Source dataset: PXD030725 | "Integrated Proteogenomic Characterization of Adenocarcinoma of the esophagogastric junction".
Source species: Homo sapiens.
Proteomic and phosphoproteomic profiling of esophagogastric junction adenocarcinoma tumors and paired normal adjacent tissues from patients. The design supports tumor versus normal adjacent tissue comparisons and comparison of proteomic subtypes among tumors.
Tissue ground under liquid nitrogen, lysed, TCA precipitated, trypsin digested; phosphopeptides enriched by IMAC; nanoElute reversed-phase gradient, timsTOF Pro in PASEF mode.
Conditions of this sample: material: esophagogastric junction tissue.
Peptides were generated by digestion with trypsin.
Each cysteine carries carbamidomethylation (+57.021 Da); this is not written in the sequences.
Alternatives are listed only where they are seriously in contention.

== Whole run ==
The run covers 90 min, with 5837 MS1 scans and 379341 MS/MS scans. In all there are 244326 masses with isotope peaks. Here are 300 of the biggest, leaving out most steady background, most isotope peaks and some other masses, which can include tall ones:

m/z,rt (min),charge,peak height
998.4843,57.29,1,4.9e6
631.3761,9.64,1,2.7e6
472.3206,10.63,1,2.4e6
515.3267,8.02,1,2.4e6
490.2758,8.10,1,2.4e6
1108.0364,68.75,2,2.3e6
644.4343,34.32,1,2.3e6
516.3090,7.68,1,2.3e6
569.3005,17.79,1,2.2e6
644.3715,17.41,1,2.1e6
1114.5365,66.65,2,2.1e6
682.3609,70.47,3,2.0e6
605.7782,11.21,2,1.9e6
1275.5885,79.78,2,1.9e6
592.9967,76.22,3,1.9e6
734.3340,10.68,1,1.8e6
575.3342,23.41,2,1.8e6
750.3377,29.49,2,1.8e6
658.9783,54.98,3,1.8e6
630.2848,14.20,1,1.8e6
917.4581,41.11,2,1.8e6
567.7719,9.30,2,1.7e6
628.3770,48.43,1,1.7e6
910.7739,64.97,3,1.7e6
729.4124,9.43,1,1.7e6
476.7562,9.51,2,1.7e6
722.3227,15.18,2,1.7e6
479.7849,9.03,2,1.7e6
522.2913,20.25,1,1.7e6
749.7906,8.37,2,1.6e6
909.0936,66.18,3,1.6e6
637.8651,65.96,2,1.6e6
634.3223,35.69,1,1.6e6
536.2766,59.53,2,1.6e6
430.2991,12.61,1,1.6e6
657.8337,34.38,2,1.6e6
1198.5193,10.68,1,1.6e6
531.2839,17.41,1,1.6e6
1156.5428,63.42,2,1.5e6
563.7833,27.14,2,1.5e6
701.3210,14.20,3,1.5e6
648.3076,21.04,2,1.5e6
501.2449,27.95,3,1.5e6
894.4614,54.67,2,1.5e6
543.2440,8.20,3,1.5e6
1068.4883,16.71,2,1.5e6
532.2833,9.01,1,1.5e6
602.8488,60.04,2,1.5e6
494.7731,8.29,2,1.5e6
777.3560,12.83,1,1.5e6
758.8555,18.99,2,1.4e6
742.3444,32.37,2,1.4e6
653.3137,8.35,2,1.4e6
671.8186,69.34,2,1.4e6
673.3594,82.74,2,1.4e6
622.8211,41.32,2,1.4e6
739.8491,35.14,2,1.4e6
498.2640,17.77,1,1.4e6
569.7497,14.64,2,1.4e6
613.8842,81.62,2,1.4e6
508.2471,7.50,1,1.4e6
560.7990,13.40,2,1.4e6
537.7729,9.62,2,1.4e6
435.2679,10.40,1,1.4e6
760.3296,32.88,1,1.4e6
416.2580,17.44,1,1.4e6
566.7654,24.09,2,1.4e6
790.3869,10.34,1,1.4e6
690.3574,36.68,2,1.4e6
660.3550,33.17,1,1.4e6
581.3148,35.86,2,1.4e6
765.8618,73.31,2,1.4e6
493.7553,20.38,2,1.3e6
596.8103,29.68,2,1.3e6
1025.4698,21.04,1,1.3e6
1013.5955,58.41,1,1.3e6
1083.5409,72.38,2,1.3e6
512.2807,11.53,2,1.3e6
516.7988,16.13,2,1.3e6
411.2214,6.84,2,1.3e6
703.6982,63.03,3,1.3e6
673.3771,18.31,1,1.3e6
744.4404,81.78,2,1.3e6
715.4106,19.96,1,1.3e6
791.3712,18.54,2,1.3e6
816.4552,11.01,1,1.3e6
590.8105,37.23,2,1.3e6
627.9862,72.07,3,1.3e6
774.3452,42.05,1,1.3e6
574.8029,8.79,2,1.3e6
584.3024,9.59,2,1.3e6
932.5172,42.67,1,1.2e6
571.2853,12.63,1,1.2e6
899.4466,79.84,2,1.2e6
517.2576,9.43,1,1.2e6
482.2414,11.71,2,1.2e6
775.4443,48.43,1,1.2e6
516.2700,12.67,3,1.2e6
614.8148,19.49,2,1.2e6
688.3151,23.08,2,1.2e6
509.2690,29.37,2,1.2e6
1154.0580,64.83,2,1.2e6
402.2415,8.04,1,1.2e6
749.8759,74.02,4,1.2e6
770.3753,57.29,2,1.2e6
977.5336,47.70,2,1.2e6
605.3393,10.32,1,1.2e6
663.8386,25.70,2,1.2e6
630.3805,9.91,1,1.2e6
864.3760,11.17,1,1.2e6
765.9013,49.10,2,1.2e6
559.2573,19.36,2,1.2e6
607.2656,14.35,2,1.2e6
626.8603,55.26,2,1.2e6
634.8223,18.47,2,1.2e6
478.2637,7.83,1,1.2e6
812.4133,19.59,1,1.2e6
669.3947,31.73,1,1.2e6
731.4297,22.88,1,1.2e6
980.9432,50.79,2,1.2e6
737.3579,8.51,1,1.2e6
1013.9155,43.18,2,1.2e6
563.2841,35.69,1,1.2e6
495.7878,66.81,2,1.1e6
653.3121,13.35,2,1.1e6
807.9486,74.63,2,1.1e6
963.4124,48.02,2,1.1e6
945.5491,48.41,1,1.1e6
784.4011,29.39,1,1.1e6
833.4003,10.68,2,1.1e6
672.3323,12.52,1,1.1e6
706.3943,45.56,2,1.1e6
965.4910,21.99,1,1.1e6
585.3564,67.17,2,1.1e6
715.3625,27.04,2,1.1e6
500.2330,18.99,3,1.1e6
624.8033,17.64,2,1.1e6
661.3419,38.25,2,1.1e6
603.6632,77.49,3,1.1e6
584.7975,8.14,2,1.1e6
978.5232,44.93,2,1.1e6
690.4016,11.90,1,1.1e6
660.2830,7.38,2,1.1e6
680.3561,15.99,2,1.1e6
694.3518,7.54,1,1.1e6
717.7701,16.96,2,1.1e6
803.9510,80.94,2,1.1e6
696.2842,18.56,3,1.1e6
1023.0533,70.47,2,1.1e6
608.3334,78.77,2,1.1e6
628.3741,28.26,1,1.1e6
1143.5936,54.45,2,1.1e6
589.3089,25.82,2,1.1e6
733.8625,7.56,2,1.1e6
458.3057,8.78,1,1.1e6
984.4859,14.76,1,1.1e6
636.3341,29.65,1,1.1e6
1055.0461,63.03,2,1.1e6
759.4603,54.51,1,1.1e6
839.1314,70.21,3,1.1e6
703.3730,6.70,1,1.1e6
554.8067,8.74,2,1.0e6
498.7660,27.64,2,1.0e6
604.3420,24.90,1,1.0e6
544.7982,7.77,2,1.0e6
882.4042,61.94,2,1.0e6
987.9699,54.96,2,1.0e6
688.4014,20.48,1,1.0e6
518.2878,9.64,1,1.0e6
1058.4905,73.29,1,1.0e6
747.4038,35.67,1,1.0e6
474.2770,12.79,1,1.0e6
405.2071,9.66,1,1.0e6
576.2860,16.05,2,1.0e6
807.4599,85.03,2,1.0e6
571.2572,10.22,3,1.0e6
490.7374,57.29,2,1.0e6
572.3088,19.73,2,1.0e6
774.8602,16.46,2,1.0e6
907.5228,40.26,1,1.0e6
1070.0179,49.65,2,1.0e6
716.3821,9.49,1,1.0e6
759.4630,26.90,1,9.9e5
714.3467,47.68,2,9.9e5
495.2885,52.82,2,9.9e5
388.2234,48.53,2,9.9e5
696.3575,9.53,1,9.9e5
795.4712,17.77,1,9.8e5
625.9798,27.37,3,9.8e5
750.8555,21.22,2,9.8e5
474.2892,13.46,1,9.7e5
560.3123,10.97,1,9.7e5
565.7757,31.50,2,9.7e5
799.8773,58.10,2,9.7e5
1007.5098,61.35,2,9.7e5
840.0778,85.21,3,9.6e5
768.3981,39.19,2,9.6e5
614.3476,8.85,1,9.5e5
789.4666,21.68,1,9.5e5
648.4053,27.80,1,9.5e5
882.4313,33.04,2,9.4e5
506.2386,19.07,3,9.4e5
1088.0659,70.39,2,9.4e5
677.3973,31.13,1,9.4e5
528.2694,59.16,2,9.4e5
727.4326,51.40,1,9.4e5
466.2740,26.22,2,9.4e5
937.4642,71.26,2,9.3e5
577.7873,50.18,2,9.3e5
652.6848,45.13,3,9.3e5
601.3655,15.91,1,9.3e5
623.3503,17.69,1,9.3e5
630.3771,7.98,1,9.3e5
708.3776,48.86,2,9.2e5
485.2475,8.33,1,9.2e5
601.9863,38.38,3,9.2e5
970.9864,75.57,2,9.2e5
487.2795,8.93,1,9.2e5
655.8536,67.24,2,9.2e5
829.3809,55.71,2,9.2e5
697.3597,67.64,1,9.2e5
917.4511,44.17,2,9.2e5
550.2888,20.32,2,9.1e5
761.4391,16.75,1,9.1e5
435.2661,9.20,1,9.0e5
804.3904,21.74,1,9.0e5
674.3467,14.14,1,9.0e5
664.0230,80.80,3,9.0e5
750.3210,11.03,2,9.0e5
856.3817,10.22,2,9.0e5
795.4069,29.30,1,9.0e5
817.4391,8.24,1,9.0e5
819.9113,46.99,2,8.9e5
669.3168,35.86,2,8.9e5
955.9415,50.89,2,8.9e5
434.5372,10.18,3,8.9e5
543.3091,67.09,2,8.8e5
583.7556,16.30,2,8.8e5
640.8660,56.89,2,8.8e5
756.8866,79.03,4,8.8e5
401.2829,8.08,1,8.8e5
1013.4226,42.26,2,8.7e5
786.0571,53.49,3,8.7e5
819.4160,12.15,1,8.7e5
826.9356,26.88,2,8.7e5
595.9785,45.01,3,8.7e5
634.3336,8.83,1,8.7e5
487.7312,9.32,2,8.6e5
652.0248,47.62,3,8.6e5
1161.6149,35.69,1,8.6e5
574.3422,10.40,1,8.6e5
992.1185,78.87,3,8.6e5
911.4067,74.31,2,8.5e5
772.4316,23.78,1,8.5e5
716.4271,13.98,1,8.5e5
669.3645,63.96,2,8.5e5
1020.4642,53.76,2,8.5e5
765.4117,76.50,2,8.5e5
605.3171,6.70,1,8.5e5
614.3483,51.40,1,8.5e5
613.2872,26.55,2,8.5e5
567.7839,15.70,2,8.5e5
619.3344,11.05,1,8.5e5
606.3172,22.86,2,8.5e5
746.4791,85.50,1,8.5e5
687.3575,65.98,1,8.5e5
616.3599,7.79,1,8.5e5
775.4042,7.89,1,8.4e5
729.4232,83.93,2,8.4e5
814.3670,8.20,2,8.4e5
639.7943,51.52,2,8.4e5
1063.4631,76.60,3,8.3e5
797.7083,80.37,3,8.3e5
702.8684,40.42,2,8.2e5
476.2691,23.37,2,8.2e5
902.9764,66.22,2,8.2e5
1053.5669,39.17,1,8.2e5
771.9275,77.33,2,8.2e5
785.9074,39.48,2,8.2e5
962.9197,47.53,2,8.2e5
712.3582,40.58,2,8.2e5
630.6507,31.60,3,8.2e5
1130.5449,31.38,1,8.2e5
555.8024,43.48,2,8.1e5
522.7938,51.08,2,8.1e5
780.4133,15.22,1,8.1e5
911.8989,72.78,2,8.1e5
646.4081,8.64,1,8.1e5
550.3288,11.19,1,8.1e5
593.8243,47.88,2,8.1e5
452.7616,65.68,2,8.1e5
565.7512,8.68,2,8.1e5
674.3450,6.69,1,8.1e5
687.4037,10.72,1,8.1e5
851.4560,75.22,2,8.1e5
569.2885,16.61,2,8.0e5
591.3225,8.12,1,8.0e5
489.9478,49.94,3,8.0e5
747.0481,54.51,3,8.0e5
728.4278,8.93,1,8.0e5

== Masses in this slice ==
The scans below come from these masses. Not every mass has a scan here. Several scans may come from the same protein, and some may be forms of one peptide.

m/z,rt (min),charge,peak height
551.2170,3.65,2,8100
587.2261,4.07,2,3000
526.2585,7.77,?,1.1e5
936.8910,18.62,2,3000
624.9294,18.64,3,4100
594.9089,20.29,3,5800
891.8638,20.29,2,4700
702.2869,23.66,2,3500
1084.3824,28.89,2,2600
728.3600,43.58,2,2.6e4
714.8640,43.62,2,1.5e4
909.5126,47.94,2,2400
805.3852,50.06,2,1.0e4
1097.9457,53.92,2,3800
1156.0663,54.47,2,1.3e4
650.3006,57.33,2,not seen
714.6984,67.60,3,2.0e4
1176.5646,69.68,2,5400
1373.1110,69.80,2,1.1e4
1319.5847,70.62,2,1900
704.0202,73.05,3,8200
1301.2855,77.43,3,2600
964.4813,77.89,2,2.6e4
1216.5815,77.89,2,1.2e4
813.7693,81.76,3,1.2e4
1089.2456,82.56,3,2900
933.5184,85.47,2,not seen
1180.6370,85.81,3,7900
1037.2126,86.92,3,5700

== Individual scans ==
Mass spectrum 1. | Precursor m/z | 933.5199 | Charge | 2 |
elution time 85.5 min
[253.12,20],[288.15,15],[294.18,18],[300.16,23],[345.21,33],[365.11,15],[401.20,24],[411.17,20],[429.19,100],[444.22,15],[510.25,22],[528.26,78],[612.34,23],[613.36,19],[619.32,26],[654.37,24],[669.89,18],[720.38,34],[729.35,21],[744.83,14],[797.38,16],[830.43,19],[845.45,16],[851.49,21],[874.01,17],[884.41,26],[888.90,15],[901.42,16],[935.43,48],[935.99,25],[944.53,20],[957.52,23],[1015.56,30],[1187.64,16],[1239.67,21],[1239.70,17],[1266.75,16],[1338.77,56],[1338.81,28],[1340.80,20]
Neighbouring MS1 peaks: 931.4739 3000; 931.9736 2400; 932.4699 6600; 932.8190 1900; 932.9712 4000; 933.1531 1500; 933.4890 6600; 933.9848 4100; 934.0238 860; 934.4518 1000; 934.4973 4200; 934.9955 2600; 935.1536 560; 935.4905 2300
Best hit: EGLEVPLIAVVQWSTPK [good, 90%]
Protein: Trafficking protein particle complex subunit 14 (TRAPPC14, Q8WVR3)
Peaks accounted for:
b3 300.16
y3 345.21
a4 401.20
b4 429.19
b5-H2O 510.25
b5 528.26
y12^2 669.89
b7-H2O 720.38
y6-NH3 729.35
y7 845.45
b8 851.49
y8 944.53
y9 1015.56
y12 1338.77

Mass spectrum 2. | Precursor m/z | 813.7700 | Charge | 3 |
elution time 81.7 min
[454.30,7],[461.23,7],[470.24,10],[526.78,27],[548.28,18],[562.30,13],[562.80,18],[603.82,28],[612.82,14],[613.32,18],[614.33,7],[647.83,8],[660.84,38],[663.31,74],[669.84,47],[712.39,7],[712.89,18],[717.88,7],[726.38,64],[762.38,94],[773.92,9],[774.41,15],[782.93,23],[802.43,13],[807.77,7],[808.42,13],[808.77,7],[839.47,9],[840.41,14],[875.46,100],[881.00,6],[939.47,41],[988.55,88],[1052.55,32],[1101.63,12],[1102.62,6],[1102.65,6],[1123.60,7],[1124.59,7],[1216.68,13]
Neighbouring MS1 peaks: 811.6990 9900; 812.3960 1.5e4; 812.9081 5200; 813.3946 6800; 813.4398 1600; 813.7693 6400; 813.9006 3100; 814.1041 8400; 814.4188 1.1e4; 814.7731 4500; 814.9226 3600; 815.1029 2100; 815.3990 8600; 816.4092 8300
Best hit: QLLHSCTVIATNILLVDEIMR [firm, 99%]
Protein: T-complex protein 1 subunit zeta (CCT6A, P40227) (or a close relative)
Peaks accounted for:
internal NILL 454.30
b8-H2O^2 461.23
b8^2 470.24
b9^2 526.78
y4 548.28
b10^2 562.30
b10^2 M+1 562.80
b11-H2O^2 603.82
b11^2 612.82
b11^2 M+1 613.32
b12-H2O^2 660.84
y5 663.31
b12^2 669.84
b13-NH3^2 717.88
b13^2 726.38
y6 762.38
b14-H2O^2 773.92
b14-NH3^2 774.41
b14^2 782.93
p-H2O^3 807.77
b15^2 839.47
b7 840.41
y7 875.46
b8 939.47
y8 988.55
b9 1052.55
y9 1101.63
b10 1123.60
b20-NH3^2 1124.59

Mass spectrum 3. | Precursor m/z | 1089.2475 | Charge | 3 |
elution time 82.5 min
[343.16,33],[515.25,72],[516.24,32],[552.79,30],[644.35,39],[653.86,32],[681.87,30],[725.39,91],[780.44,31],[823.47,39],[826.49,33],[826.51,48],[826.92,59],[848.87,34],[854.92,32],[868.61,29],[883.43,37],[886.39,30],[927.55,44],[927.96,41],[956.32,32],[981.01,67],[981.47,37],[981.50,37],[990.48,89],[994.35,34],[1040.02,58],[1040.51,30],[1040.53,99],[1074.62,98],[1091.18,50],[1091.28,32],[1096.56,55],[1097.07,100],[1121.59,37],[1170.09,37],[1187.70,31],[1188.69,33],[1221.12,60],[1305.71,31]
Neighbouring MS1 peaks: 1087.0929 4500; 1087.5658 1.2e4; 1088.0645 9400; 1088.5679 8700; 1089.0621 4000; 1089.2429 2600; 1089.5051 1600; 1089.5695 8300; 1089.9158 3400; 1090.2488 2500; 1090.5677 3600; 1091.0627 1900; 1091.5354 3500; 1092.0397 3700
Best hit: RDGSVPLPAEVLAGGCAGGSQVIFTNPLE[Methyl]IVK [speculative, 35%]
Protein: Electrogenic aspartate/glutamate antiporter SLC25A12, mitochondrial (SLC25A12, O75746), if the peptide is right
Peaks accounted for:
b5 515.25
b11-NH3^2 552.79
b13-H2O^2 644.35
b14^2 681.87
b7 725.39
y7 826.51
y8 927.55
y19^2 981.01
b21-H2O^2 981.47
b21^2 990.48
b22^2 1040.02
b22^2 M+1 1040.53
y9 1074.62
b23^2 1096.56
b23^2 M+1 1097.07
b11 1121.59
b24^2 1170.09
y10 1187.70
y10 M+1 1188.69
b13 1305.71

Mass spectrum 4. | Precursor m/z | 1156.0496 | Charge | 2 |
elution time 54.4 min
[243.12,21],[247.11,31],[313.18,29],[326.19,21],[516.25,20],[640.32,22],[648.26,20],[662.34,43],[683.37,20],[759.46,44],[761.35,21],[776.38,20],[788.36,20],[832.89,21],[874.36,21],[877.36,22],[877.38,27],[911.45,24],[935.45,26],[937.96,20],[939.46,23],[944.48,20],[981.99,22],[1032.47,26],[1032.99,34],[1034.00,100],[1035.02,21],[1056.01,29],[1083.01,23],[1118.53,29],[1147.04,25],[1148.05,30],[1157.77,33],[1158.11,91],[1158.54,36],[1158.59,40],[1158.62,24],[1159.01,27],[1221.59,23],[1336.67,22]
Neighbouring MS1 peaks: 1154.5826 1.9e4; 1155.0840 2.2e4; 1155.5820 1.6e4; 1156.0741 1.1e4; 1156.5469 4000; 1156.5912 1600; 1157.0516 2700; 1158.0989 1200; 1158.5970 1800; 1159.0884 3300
Best hit: IQAEHSESGQLVGVDLNTGEPM [fair, 65%]
Protein: T-complex protein 1 subunit zeta (CCT6A, P40227), if the peptide is right
Peaks accounted for:
y2 247.11
b3 313.18
b12^2 640.32
y6 648.26
y7 761.35
y18^2 935.45
y10 1032.47
b20^2 1032.99
p-H2O^2 1147.04
b13 1336.67

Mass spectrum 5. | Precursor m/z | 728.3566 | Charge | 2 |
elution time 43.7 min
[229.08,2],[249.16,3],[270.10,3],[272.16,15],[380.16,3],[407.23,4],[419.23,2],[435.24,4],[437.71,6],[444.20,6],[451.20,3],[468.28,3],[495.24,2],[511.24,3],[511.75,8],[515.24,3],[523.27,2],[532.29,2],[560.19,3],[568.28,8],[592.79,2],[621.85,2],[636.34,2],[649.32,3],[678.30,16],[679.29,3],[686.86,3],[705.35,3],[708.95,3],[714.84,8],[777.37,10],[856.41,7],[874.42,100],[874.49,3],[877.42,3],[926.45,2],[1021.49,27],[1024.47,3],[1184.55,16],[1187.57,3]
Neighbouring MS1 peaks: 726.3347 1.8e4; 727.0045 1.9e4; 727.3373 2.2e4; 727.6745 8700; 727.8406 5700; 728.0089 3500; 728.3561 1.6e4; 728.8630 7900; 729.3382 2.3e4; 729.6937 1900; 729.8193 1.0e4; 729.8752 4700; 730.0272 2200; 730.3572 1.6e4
Best hit: SAIYFPVYAHCK [firm, 99%]
Protein: Electrogenic aspartate/glutamate antiporter SLC25A12, mitochondrial (SLC25A12, O75746)
Peaks accounted for:
b3 272.16
y7^2 437.71
y3 444.20
y8^2 511.24
y4 515.24
internal PVYAH 568.28
y9^2 592.79
y10^2 649.32
y5 678.30
y6 777.37
y7 874.42
y8 1021.49
y9 1184.55

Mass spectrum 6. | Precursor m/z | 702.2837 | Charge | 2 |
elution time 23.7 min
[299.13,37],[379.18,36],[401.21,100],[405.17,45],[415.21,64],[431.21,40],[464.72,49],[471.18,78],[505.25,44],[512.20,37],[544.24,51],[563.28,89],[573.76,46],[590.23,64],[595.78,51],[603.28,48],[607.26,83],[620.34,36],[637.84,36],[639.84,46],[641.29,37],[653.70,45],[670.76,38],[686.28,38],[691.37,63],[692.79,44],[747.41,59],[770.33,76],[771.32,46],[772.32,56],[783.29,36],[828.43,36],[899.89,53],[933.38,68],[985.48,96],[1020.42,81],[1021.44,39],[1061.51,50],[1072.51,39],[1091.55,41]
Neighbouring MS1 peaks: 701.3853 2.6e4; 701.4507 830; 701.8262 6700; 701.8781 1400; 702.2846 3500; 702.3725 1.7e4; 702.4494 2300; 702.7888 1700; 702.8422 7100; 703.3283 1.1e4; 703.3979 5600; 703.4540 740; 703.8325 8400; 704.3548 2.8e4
Best hit: YGYSYYNSACR [good, 90%]
Protein: Transmembrane protein 176A (TMEM176A, Q96HP8)
Peaks accounted for:
y5-NH3 590.23
y5 607.26
y6 770.33
y7 933.38
y8 1020.42

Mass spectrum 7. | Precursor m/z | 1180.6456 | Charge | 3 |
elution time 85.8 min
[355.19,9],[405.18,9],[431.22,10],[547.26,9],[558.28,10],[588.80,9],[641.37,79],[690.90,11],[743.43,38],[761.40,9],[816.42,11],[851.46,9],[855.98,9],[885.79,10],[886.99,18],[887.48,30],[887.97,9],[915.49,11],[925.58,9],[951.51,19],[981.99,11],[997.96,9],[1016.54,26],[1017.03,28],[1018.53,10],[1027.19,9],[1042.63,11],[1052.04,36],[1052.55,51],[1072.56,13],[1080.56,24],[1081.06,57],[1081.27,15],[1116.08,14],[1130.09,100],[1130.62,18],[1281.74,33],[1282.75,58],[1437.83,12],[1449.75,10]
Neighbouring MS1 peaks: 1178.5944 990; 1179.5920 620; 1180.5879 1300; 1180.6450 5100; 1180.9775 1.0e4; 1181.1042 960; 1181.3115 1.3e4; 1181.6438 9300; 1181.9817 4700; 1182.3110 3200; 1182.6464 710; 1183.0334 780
Best hit: LLLADEN[Deamidated]GHVGGLNLLAAGAMAGVPAASLVTPADVIK [fair, 65%]; LLLADENGHVGGLN[Deamidated]LLAAGAMAGVPAASLVTPADVIK [speculative, 20%]
The site of the modification is ambiguous.
Protein: Electrogenic aspartate/glutamate antiporter SLC25A12, mitochondrial (SLC25A12, O75746)
Peaks accounted for under the best match:
y13^2 641.37
y14^2 690.90
y7 743.43
b17^2 851.46
y18^2 855.98
b18^2 886.99
b18^2 M+1 887.48
b19^2 915.49
b21^2 1016.54
y10 1042.63
b22^2 1052.04
b22^2 M+1 1052.55
b23^2 1080.56
b23^2 M+1 1081.06
b24^2 1130.09
y13 1281.74
y15 1437.83
b31^2 1449.75

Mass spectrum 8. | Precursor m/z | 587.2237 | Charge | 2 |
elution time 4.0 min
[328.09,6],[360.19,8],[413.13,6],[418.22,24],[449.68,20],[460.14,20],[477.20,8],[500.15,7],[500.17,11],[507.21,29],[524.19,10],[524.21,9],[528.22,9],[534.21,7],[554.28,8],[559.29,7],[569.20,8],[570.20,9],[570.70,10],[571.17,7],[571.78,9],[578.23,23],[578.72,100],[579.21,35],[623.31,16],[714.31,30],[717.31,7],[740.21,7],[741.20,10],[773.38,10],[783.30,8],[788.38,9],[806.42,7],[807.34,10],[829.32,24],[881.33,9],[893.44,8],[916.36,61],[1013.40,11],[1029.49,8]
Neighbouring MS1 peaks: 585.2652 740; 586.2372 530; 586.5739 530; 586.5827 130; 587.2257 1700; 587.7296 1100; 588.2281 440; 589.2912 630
Best hit: CPSDCHGQGR [firm, 99%]
Protein: Tenascin (TNC, P24821)
Peaks accounted for:
y3 360.19
y8-H2O^2 449.68
b4 460.14
b9^2 500.17
y9^2 507.21
y5 554.28
p-H2O^2 578.23
p-NH3^2 578.72
y6 714.31
y7 829.32
y8 916.36
y9 1013.40

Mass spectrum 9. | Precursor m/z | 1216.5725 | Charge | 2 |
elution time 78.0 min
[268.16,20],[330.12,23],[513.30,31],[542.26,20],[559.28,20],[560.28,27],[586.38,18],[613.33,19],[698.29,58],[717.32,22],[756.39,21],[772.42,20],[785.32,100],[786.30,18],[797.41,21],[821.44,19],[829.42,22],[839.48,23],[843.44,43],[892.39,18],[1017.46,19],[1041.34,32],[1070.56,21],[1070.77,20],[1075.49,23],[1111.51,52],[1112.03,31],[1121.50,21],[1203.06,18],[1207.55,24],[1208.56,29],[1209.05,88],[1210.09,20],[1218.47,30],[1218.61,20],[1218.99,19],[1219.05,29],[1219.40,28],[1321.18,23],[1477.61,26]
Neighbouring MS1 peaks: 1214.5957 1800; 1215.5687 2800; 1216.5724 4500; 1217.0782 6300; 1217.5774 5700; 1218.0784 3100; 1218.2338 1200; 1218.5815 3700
Best hit: LTLACGGVALNSFDDLSPDCLGH [tentative, 60%]
Protein: T-complex protein 1 subunit zeta (CCT6A, P40227), if the peptide is right
Peaks accounted for:
y6 698.29
b8 772.42
y7 785.32
b9 843.44
b11 1070.56
p-H2O^2 1207.55

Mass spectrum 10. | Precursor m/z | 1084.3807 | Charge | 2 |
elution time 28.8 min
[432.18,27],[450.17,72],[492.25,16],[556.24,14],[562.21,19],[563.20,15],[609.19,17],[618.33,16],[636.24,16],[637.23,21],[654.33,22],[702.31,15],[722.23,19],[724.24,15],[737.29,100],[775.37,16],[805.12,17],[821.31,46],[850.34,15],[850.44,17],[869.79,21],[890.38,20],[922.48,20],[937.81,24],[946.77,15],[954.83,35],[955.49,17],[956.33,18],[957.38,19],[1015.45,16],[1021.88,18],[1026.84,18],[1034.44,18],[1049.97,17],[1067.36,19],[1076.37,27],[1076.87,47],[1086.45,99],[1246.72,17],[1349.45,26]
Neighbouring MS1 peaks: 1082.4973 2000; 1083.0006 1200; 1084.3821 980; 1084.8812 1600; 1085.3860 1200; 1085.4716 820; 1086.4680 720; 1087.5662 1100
Best hit: CVNGMCVCDDGYTGEDCR [good, 90%]
Protein: Tenascin (TNC, P24821)
Peaks accounted for:
y3 450.17
b5 562.21
y5 636.24
b6 722.23
y6 737.29
b7 821.31
y16^2 954.83
y8 957.38

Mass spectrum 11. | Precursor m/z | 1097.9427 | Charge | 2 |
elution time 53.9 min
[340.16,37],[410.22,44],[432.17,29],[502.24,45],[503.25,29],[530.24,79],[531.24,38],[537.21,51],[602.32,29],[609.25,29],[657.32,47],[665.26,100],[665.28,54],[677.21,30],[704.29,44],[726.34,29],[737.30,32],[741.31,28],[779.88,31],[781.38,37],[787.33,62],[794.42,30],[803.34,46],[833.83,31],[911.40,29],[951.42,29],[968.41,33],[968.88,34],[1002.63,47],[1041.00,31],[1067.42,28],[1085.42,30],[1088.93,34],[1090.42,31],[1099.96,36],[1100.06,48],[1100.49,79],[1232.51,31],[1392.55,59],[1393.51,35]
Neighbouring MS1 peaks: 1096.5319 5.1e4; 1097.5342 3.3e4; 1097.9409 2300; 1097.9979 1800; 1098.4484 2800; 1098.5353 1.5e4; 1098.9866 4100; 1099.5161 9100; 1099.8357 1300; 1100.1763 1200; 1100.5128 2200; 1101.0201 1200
Best hit: CVNGVCICFEGYAGADCSR [good, 90%]
Protein: Tenascin (TNC, P24821)
Peaks accounted for:
a5 502.24
b5 530.24
y4 537.21
y6 665.26
y17^2 968.41
y10-H2O 1067.42
y10 1085.42
p-H2O^2 1088.93
y11 1232.51
y12 1392.55

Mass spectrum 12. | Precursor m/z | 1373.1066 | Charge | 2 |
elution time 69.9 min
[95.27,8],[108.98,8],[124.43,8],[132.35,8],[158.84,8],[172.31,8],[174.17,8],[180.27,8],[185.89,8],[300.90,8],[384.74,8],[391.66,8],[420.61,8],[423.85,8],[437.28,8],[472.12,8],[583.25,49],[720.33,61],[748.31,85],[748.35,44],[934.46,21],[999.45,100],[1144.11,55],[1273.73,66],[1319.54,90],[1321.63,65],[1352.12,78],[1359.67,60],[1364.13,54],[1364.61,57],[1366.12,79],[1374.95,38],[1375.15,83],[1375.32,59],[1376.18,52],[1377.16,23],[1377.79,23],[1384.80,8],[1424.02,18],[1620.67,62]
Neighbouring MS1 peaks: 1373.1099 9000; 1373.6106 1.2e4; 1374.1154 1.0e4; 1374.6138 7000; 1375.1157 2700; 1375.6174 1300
Best hit: not identified

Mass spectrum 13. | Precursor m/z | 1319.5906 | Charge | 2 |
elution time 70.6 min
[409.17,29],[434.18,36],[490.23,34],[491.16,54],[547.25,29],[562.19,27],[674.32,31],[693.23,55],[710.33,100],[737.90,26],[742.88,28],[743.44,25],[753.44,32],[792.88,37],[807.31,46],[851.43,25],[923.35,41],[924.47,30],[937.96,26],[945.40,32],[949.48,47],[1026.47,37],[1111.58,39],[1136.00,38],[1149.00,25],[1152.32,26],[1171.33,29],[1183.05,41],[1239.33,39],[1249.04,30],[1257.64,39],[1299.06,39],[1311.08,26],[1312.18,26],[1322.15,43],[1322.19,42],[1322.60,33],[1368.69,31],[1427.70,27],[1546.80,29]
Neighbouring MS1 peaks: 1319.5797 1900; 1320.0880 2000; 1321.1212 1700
Best hit: DCSQAMLNGDTTSGLYTIYLN[Deamidated]GDK [tentative, 55%]
Protein: Tenascin (TNC, P24821), if the peptide is right
Peaks accounted for:
y4 434.18
b4 491.16
b5 562.19
b6 693.23
y6 710.33
y8 924.47
y11 1257.64
p-NH3^2 1311.08
y13-H2O 1427.70

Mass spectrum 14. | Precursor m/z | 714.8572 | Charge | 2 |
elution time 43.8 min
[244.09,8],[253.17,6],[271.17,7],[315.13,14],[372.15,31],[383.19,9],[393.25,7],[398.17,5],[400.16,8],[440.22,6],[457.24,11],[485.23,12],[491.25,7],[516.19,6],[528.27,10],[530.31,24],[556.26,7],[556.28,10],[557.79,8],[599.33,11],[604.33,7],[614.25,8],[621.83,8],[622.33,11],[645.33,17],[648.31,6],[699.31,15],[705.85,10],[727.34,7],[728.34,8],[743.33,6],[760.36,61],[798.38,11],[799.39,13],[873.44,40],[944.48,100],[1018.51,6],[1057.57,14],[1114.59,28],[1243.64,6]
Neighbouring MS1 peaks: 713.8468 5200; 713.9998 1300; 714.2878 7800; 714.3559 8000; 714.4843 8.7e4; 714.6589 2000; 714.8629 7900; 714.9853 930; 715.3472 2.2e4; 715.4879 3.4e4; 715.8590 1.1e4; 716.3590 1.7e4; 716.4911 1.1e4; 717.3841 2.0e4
Best hit: N[Deamidated]QQIARPSQEEK [speculative, 25%]; NQ[Deamidated]QIARPSQEEK [speculative, 10%]
The site of the modification is ambiguous.
Protein: Nuclear receptor corepressor 1 (NCOR1, O75376), if the peptide is right
Peaks accounted for under the best match:
b2 244.09
b3 372.15
b8-NH3^2 440.22
a4 457.24
b4 485.23
a5 528.27
b5 556.28
p-H2O^2 705.85
y7 873.44
y8 944.48
y9 1057.57

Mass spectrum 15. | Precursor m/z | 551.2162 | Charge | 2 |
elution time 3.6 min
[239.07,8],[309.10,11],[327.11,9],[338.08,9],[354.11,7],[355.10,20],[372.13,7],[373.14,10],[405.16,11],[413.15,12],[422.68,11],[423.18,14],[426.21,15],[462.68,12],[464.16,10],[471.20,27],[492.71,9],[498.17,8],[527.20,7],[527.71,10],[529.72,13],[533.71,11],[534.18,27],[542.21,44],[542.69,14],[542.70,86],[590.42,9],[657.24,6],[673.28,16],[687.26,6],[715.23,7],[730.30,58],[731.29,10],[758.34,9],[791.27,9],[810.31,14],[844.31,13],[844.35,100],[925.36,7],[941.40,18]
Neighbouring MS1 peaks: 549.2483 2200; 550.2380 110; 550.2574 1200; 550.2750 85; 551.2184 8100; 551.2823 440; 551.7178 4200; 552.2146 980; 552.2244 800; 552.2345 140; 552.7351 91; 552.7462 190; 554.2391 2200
Best hit: CPNGCSGHGR [firm, 99%]
Protein: Tenascin (TNC, P24821)
Peaks accounted for:
b3-NH3 355.10
b3 372.13
y8^2 422.68
y4 426.21
y9-NH3^2 462.68
b9^2 464.16
y9^2 471.20
p-H2O^2 542.21
p-NH3^2 542.70
y6 673.28
b7-H2O 715.23
y7 730.30
y8 844.35
y9 941.40

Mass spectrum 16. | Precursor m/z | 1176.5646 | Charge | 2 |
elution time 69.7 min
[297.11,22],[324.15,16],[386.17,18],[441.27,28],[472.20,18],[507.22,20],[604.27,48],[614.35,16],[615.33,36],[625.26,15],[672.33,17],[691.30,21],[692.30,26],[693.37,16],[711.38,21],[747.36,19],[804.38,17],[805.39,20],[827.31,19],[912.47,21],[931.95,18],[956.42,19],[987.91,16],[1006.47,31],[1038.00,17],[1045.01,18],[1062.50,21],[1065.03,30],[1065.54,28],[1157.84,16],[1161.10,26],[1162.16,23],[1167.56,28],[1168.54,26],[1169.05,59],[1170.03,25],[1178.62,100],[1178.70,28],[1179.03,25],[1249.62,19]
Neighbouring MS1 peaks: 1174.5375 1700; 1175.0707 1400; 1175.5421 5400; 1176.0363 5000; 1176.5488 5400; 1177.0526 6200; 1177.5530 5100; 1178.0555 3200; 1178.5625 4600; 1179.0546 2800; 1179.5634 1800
Best hit: EVIVGPDTTSYSLADLSPSTHY [good, 90%]
Protein: Tenascin (TNC, P24821)
Peaks accounted for:
b4 441.27
y4 507.22
y5 604.27
y6 691.30
y7 804.38
b9 912.47
y18^2 956.42
y20^2 1062.50
p-H2O^2 1167.56
b12 1249.62

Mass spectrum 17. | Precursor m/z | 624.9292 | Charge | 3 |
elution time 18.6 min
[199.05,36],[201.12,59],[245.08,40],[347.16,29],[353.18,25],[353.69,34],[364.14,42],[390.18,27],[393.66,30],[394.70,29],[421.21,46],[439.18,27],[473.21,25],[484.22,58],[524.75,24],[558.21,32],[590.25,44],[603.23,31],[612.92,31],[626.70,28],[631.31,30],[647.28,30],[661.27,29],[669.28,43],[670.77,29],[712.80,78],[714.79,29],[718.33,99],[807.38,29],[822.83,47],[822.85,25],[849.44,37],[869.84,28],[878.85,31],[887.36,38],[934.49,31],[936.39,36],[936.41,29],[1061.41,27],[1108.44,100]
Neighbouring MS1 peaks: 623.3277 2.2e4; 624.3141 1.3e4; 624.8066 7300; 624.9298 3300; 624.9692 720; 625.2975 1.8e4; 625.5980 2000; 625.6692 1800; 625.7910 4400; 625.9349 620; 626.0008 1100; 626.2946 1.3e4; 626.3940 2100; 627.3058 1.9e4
Best hit: VEGYSGTAGDSMAYHN[Deamidated]GR [good, 90%]
Protein: Tenascin (TNC, P24821)
Peaks accounted for:
a2 201.12
y3 347.16
y4 484.22
y11^2 590.25
y5 647.28
y13^2 669.28
y14^2 712.80
y6 718.33
y16^2 822.83
y17-NH3^2 878.85
y17^2 887.36
y8 936.39
y10 1108.44

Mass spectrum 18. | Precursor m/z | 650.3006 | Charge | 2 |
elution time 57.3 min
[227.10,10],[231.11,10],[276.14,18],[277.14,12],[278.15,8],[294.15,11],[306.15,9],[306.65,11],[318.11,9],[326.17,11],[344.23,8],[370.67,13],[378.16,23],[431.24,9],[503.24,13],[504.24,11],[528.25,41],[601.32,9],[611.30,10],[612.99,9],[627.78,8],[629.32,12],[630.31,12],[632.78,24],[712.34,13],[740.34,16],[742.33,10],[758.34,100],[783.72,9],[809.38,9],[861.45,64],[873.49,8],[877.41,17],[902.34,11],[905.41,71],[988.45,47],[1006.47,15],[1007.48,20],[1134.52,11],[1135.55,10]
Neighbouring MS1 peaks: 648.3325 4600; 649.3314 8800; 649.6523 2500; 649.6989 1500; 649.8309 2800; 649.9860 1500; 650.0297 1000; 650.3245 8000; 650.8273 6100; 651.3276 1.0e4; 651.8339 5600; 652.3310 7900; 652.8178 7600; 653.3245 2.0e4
Best hit: HLNYTEFTQF [firm, 99%]
Protein: Electrogenic aspartate/glutamate antiporter SLC25A12, mitochondrial (SLC25A12, O75746)
Peaks accounted for:
y2 294.15
b5-H2O^2 306.15
b6-H2O^2 370.67
y3-NH3 378.16
b4 528.25
b5-H2O 611.30
b5 629.32
b6-H2O 740.34
b6 758.34
a7 877.41
b7 905.41
b8-H2O 988.45
b8 1006.47
b9 1134.52

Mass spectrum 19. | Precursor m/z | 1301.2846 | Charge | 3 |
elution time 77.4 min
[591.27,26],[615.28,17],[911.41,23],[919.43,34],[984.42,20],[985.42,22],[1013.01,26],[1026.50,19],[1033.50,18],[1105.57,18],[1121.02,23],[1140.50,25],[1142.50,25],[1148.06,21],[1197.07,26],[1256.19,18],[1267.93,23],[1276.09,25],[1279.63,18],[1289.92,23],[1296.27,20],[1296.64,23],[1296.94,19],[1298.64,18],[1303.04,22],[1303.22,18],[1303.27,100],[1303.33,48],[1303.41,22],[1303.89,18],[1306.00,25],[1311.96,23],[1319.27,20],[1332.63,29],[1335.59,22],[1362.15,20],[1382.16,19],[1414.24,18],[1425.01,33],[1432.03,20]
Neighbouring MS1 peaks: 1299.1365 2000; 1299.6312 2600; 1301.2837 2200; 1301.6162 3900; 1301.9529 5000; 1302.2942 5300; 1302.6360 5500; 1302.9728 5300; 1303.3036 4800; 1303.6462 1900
Best hit: IQAEHSESGQLVGVDLNTGEPMVAAEVGVWDNYCVK [tentative, 60%]
Protein: T-complex protein 1 subunit zeta (CCT6A, P40227), if the peptide is right
Peaks accounted for:
y16^2 919.43
y7 984.42
y7 M+1 985.42
y9 1140.50
b12 1279.63

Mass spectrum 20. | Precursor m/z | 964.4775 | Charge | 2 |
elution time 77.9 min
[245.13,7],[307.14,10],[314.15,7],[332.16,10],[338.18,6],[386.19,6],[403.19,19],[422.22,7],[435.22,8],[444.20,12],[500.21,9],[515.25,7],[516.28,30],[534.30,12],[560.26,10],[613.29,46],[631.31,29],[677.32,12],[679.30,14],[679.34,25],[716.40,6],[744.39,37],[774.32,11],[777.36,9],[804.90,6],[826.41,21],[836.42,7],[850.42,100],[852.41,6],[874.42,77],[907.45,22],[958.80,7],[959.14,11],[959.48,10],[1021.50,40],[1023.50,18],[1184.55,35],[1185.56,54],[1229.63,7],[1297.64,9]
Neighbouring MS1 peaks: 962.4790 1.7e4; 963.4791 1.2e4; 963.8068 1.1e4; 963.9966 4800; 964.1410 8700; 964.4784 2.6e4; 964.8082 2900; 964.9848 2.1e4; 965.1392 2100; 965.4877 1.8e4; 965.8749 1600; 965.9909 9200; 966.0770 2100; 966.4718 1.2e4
Relative to scan 5, this peptide measures about 472.24 Da heavier. Recurring here: that scan's y3, y7, y8 and y9. Moved by the same mass: that scan's b3 to 744.39 (b7 here).
Best hit: DIPFSAIYFPVYAHCK [firm, 98%]
Protein: Electrogenic aspartate/glutamate antiporter SLC25A12, mitochondrial (SLC25A12, O75746)
Peaks accounted for:
internal PF 245.13
y2 307.14
internal PFS 332.16
internal PFSA 403.19
y3 444.20
internal PFSAI 516.28
b5 560.26
b6-H2O 613.29
b6 631.31
internal PFSAIY 679.34
a7 716.40
b7 744.39
y14^2 850.42
y7 874.42
b8 907.45
y8 1021.50
y9 1184.55
y10 1297.64

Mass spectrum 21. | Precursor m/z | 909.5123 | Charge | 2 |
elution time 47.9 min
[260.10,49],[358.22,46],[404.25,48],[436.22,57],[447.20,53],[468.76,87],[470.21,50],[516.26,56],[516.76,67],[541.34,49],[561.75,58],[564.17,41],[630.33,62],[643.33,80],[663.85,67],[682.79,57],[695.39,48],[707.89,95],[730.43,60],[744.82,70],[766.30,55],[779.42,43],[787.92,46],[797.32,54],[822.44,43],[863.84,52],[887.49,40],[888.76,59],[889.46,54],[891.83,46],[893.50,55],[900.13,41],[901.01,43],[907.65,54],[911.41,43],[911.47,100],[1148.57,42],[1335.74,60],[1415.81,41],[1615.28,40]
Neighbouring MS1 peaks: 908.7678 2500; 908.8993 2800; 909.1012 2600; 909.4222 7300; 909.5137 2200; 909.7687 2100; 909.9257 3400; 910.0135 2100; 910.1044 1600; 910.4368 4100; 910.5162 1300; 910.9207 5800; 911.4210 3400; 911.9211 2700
Best hit: LTGLRPGTEYGIGVSAVK [tentative, 55%]
Protein: Tenascin (TNC, P24821), if the peptide is right
Peaks accounted for:
y4 404.25
b5 541.34
y13-H2O^2 630.33
b14^2 707.89
y8 730.43
y9 893.50
p-NH3^2 901.01

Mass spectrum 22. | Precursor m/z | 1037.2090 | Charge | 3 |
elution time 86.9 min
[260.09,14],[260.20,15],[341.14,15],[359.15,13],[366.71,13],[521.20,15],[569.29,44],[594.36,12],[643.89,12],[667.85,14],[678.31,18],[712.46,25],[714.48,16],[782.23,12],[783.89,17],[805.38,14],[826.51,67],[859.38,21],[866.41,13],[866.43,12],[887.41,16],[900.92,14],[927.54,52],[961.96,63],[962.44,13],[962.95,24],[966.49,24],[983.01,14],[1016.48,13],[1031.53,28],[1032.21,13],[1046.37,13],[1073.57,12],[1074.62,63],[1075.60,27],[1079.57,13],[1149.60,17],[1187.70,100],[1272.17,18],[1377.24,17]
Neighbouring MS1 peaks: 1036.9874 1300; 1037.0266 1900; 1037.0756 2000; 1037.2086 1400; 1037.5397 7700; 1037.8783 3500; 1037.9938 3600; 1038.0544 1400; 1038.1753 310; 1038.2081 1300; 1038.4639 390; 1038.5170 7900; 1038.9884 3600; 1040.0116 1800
Best hit: DGSVPLPAEVLAGGCAGGSQVIFTNPLE[Methyl]IVK [speculative, 25%]; DGSVPLPAEVLAGGCAGGSQVIFTNPLEIVK[Methyl] [speculative, 10%]
The site of the modification is ambiguous.
Protein: Electrogenic aspartate/glutamate antiporter SLC25A12, mitochondrial (SLC25A12, O75746), if the peptide is right
Peaks accounted for under the best match:
b3 260.09
b4-H2O 341.14
b4 359.15
b6 569.29
y10^2 594.36
y11^2 643.89
y6 712.46
y7 826.51
b9 866.43
y8 927.54
p-NH3^3 1031.53
y9 1074.62
b12 1149.60
y10 1187.70

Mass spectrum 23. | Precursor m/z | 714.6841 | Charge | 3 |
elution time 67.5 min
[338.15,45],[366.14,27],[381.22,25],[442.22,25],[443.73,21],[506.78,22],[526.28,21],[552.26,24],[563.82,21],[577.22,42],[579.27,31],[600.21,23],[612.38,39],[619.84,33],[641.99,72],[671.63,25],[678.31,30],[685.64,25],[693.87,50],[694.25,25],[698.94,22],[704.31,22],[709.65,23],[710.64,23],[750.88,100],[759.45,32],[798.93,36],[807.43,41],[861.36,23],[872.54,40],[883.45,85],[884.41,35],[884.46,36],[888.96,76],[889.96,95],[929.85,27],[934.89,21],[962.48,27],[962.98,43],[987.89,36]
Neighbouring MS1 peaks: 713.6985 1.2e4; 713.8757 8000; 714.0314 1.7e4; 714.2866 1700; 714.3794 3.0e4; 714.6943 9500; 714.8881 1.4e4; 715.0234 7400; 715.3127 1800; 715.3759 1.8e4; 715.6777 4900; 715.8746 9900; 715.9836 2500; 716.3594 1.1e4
Best hit: W[Dioxidation]FYIDFGGLKPAGSEPTPK [tentative, 40%]
Protein: Electrogenic aspartate/glutamate antiporter SLC25A12, mitochondrial (SLC25A12, O75746), if the peptide is right
Peaks accounted for:
a2 338.15
b2 366.14
y9^2 442.22
y13^2 619.84
y18^3 641.99
y15^2 750.88
y16-NH3^2 798.93
y16^2 807.43
y9 883.45
y17^2 888.96
y18^2 962.48
y18^2 M+1 962.98

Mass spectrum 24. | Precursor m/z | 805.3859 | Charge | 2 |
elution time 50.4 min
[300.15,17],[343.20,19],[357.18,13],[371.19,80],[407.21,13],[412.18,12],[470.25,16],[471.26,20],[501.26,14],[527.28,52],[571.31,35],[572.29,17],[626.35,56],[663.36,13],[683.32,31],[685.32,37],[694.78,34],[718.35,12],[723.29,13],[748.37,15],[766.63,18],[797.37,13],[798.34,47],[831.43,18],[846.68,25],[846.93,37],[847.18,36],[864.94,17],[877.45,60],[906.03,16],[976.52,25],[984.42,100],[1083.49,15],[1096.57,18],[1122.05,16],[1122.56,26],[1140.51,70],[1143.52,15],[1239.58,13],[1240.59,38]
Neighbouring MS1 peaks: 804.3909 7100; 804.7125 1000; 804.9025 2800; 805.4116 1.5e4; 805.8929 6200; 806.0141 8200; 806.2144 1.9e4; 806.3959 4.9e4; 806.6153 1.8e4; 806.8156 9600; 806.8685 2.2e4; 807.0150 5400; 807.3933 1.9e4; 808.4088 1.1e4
Best hit: VAAEVGVWDNYCVK [good, 90%]
Protein: T-complex protein 1 subunit zeta (CCT6A, P40227)
Peaks accounted for:
internal AEVG 357.18
b4 371.19
b5 470.25
b6 527.28
b7 626.35
y5 683.32
y6 798.34
y7 984.42
y8 1083.49
y9 1140.51
y10 1239.58

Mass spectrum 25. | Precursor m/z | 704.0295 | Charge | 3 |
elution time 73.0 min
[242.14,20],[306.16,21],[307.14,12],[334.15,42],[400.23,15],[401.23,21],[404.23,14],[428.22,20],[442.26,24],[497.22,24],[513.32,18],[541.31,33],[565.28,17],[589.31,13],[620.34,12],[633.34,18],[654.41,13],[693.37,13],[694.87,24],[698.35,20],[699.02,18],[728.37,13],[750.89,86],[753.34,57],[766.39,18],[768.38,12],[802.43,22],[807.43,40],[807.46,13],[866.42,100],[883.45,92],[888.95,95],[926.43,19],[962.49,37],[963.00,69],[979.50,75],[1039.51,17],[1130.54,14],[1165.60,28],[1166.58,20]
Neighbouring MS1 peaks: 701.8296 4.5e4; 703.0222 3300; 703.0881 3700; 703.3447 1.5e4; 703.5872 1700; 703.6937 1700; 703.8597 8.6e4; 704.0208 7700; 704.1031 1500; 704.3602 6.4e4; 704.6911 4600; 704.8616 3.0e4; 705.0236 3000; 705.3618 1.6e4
Best hit: WFYIDFGGLKPAGSEPTPK [good, 90%]
Protein: Electrogenic aspartate/glutamate antiporter SLC25A12, mitochondrial (SLC25A12, O75746)
Peaks accounted for:
a2 306.16
b2 334.15
y4 442.26
b3 497.22
y14^2 693.37
b12^2 698.35
y15^2 750.89
y8-H2O 768.38
y16^2 807.43
y9-NH3 866.42
y9 883.45
y17^2 888.95
y18^2 962.49
y18^2 M+1 963.00

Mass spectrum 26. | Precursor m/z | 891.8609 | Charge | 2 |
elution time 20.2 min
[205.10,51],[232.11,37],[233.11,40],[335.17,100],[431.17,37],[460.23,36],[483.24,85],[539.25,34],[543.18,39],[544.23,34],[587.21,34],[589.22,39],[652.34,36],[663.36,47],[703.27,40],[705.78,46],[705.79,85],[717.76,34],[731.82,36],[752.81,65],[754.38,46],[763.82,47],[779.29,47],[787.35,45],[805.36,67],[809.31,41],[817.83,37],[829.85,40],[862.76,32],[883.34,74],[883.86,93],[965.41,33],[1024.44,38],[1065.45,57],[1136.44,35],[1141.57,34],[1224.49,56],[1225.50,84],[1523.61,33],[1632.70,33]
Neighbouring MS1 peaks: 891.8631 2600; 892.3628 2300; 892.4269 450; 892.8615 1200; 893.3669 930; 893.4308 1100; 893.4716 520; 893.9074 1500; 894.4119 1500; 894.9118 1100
Best hit: CVNGQCVCHEGFMGK [firm, 99%]
Protein: Tenascin (TNC, P24821)
Peaks accounted for:
a2 232.11
y3 335.17
b4 431.17
y5 539.25
y7-H2O 787.35
y7 805.36
p-NH3^2 883.34
y8 965.41
y10 1224.49
y10 M+1 1225.50
y13 1523.61

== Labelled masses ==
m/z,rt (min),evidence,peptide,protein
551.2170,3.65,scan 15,CPNGCSGHGR,TNC
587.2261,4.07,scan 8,CPSDCHGQGR,TNC
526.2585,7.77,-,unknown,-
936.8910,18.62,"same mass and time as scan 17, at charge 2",VEGYSGTAGDSMAYHN[Deamidated]GR,TNC
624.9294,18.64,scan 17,VEGYSGTAGDSMAYHN[Deamidated]GR,TNC
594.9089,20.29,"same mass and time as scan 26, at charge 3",CVNGQCVCHEGFMGK,TNC
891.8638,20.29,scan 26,CVNGQCVCHEGFMGK,TNC
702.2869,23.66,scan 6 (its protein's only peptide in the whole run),YGYSYYNSACR,TMEM176A (rests on one peptide)
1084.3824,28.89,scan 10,CVNGMCVCDDGYTGEDCR,TNC
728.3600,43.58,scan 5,SAIYFPVYAHCK,SLC25A12
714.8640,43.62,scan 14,N[Deamidated]QQIARPSQEEK (only a guess),"NCOR1, if the peptide is right"
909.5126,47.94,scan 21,LTGLRPGTEYGIGVSAVK (uncertain),"TNC, if the peptide is right"
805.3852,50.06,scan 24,VAAEVGVWDNYCVK,CCT6A
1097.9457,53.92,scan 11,CVNGVCICFEGYAGADCSR,TNC
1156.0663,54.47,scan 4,IQAEHSESGQLVGVDLNTGEPM (uncertain),"CCT6A, if the peptide is right"
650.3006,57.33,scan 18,HLNYTEFTQF,SLC25A12
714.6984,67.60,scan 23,W[Dioxidation]FYIDFGGLKPAGSEPTPK (only a guess),"SLC25A12, if the peptide is right"
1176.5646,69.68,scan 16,EVIVGPDTTSYSLADLSPSTHY,TNC
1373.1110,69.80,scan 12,unknown,-
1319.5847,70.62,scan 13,DCSQAMLNGDTTSGLYTIYLN[Deamidated]GDK (uncertain),"TNC, if the peptide is right"
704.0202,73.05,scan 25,WFYIDFGGLKPAGSEPTPK,SLC25A12
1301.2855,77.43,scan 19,IQAEHSESGQLVGVDLNTGEPMVAAEVGVWDNYCVK (uncertain),"CCT6A, if the peptide is right"
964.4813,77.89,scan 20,DIPFSAIYFPVYAHCK,SLC25A12
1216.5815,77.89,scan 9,LTLACGGVALNSFDDLSPDCLGH (uncertain),"CCT6A, if the peptide is right"
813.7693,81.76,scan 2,QLLHSCTVIATNILLVDEIMR,CCT6A (or a close relative)
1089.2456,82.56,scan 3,RDGSVPLPAEVLAGGCAGGSQVIFTNPLE[Methyl]IVK (only a guess),"SLC25A12, if the peptide is right"
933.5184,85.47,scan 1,EGLEVPLIAVVQWSTPK,TRAPPC14
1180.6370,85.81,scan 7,LLLADEN[Deamidated]GHVGGLNLLAAGAMAGVPAASLVTPADVIK (site uncertain),SLC25A12
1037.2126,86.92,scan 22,DGSVPLPAEVLAGGCAGGSQVIFTNPLE[Methyl]IVK (only a guess),"SLC25A12, if the peptide is right"

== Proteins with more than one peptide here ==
- Scans 2 and 24: 2 peptides of T-complex protein 1 subunit zeta (CCT6A, P40227). These scans cover residues 488-501 and 503-523 of its 531 residues. 1 of the peptides could also come from a close relative. Scans 4, 9 and 19 may belong here too.
- Scans 5, 7, 18, 20 and 25: 5 peptides of Electrogenic aspartate/glutamate antiporter SLC25A12, mitochondrial (SLC25A12, O75746). These scans cover residues 144-153, 491-543 and 604-622 of its 678 residues. Scans 3, 22 and 23 may belong here too.
- Scans 8, 10, 11, 15, 16, 17 and 26: 7 peptides of Tenascin (TNC, P24821). These scans cover residues 231-249, 408-417, 480-497, 542-556, 563-572, 1930-1951 and 2103-2120 of its 2201 residues. Scans 13 and 21 may belong here too.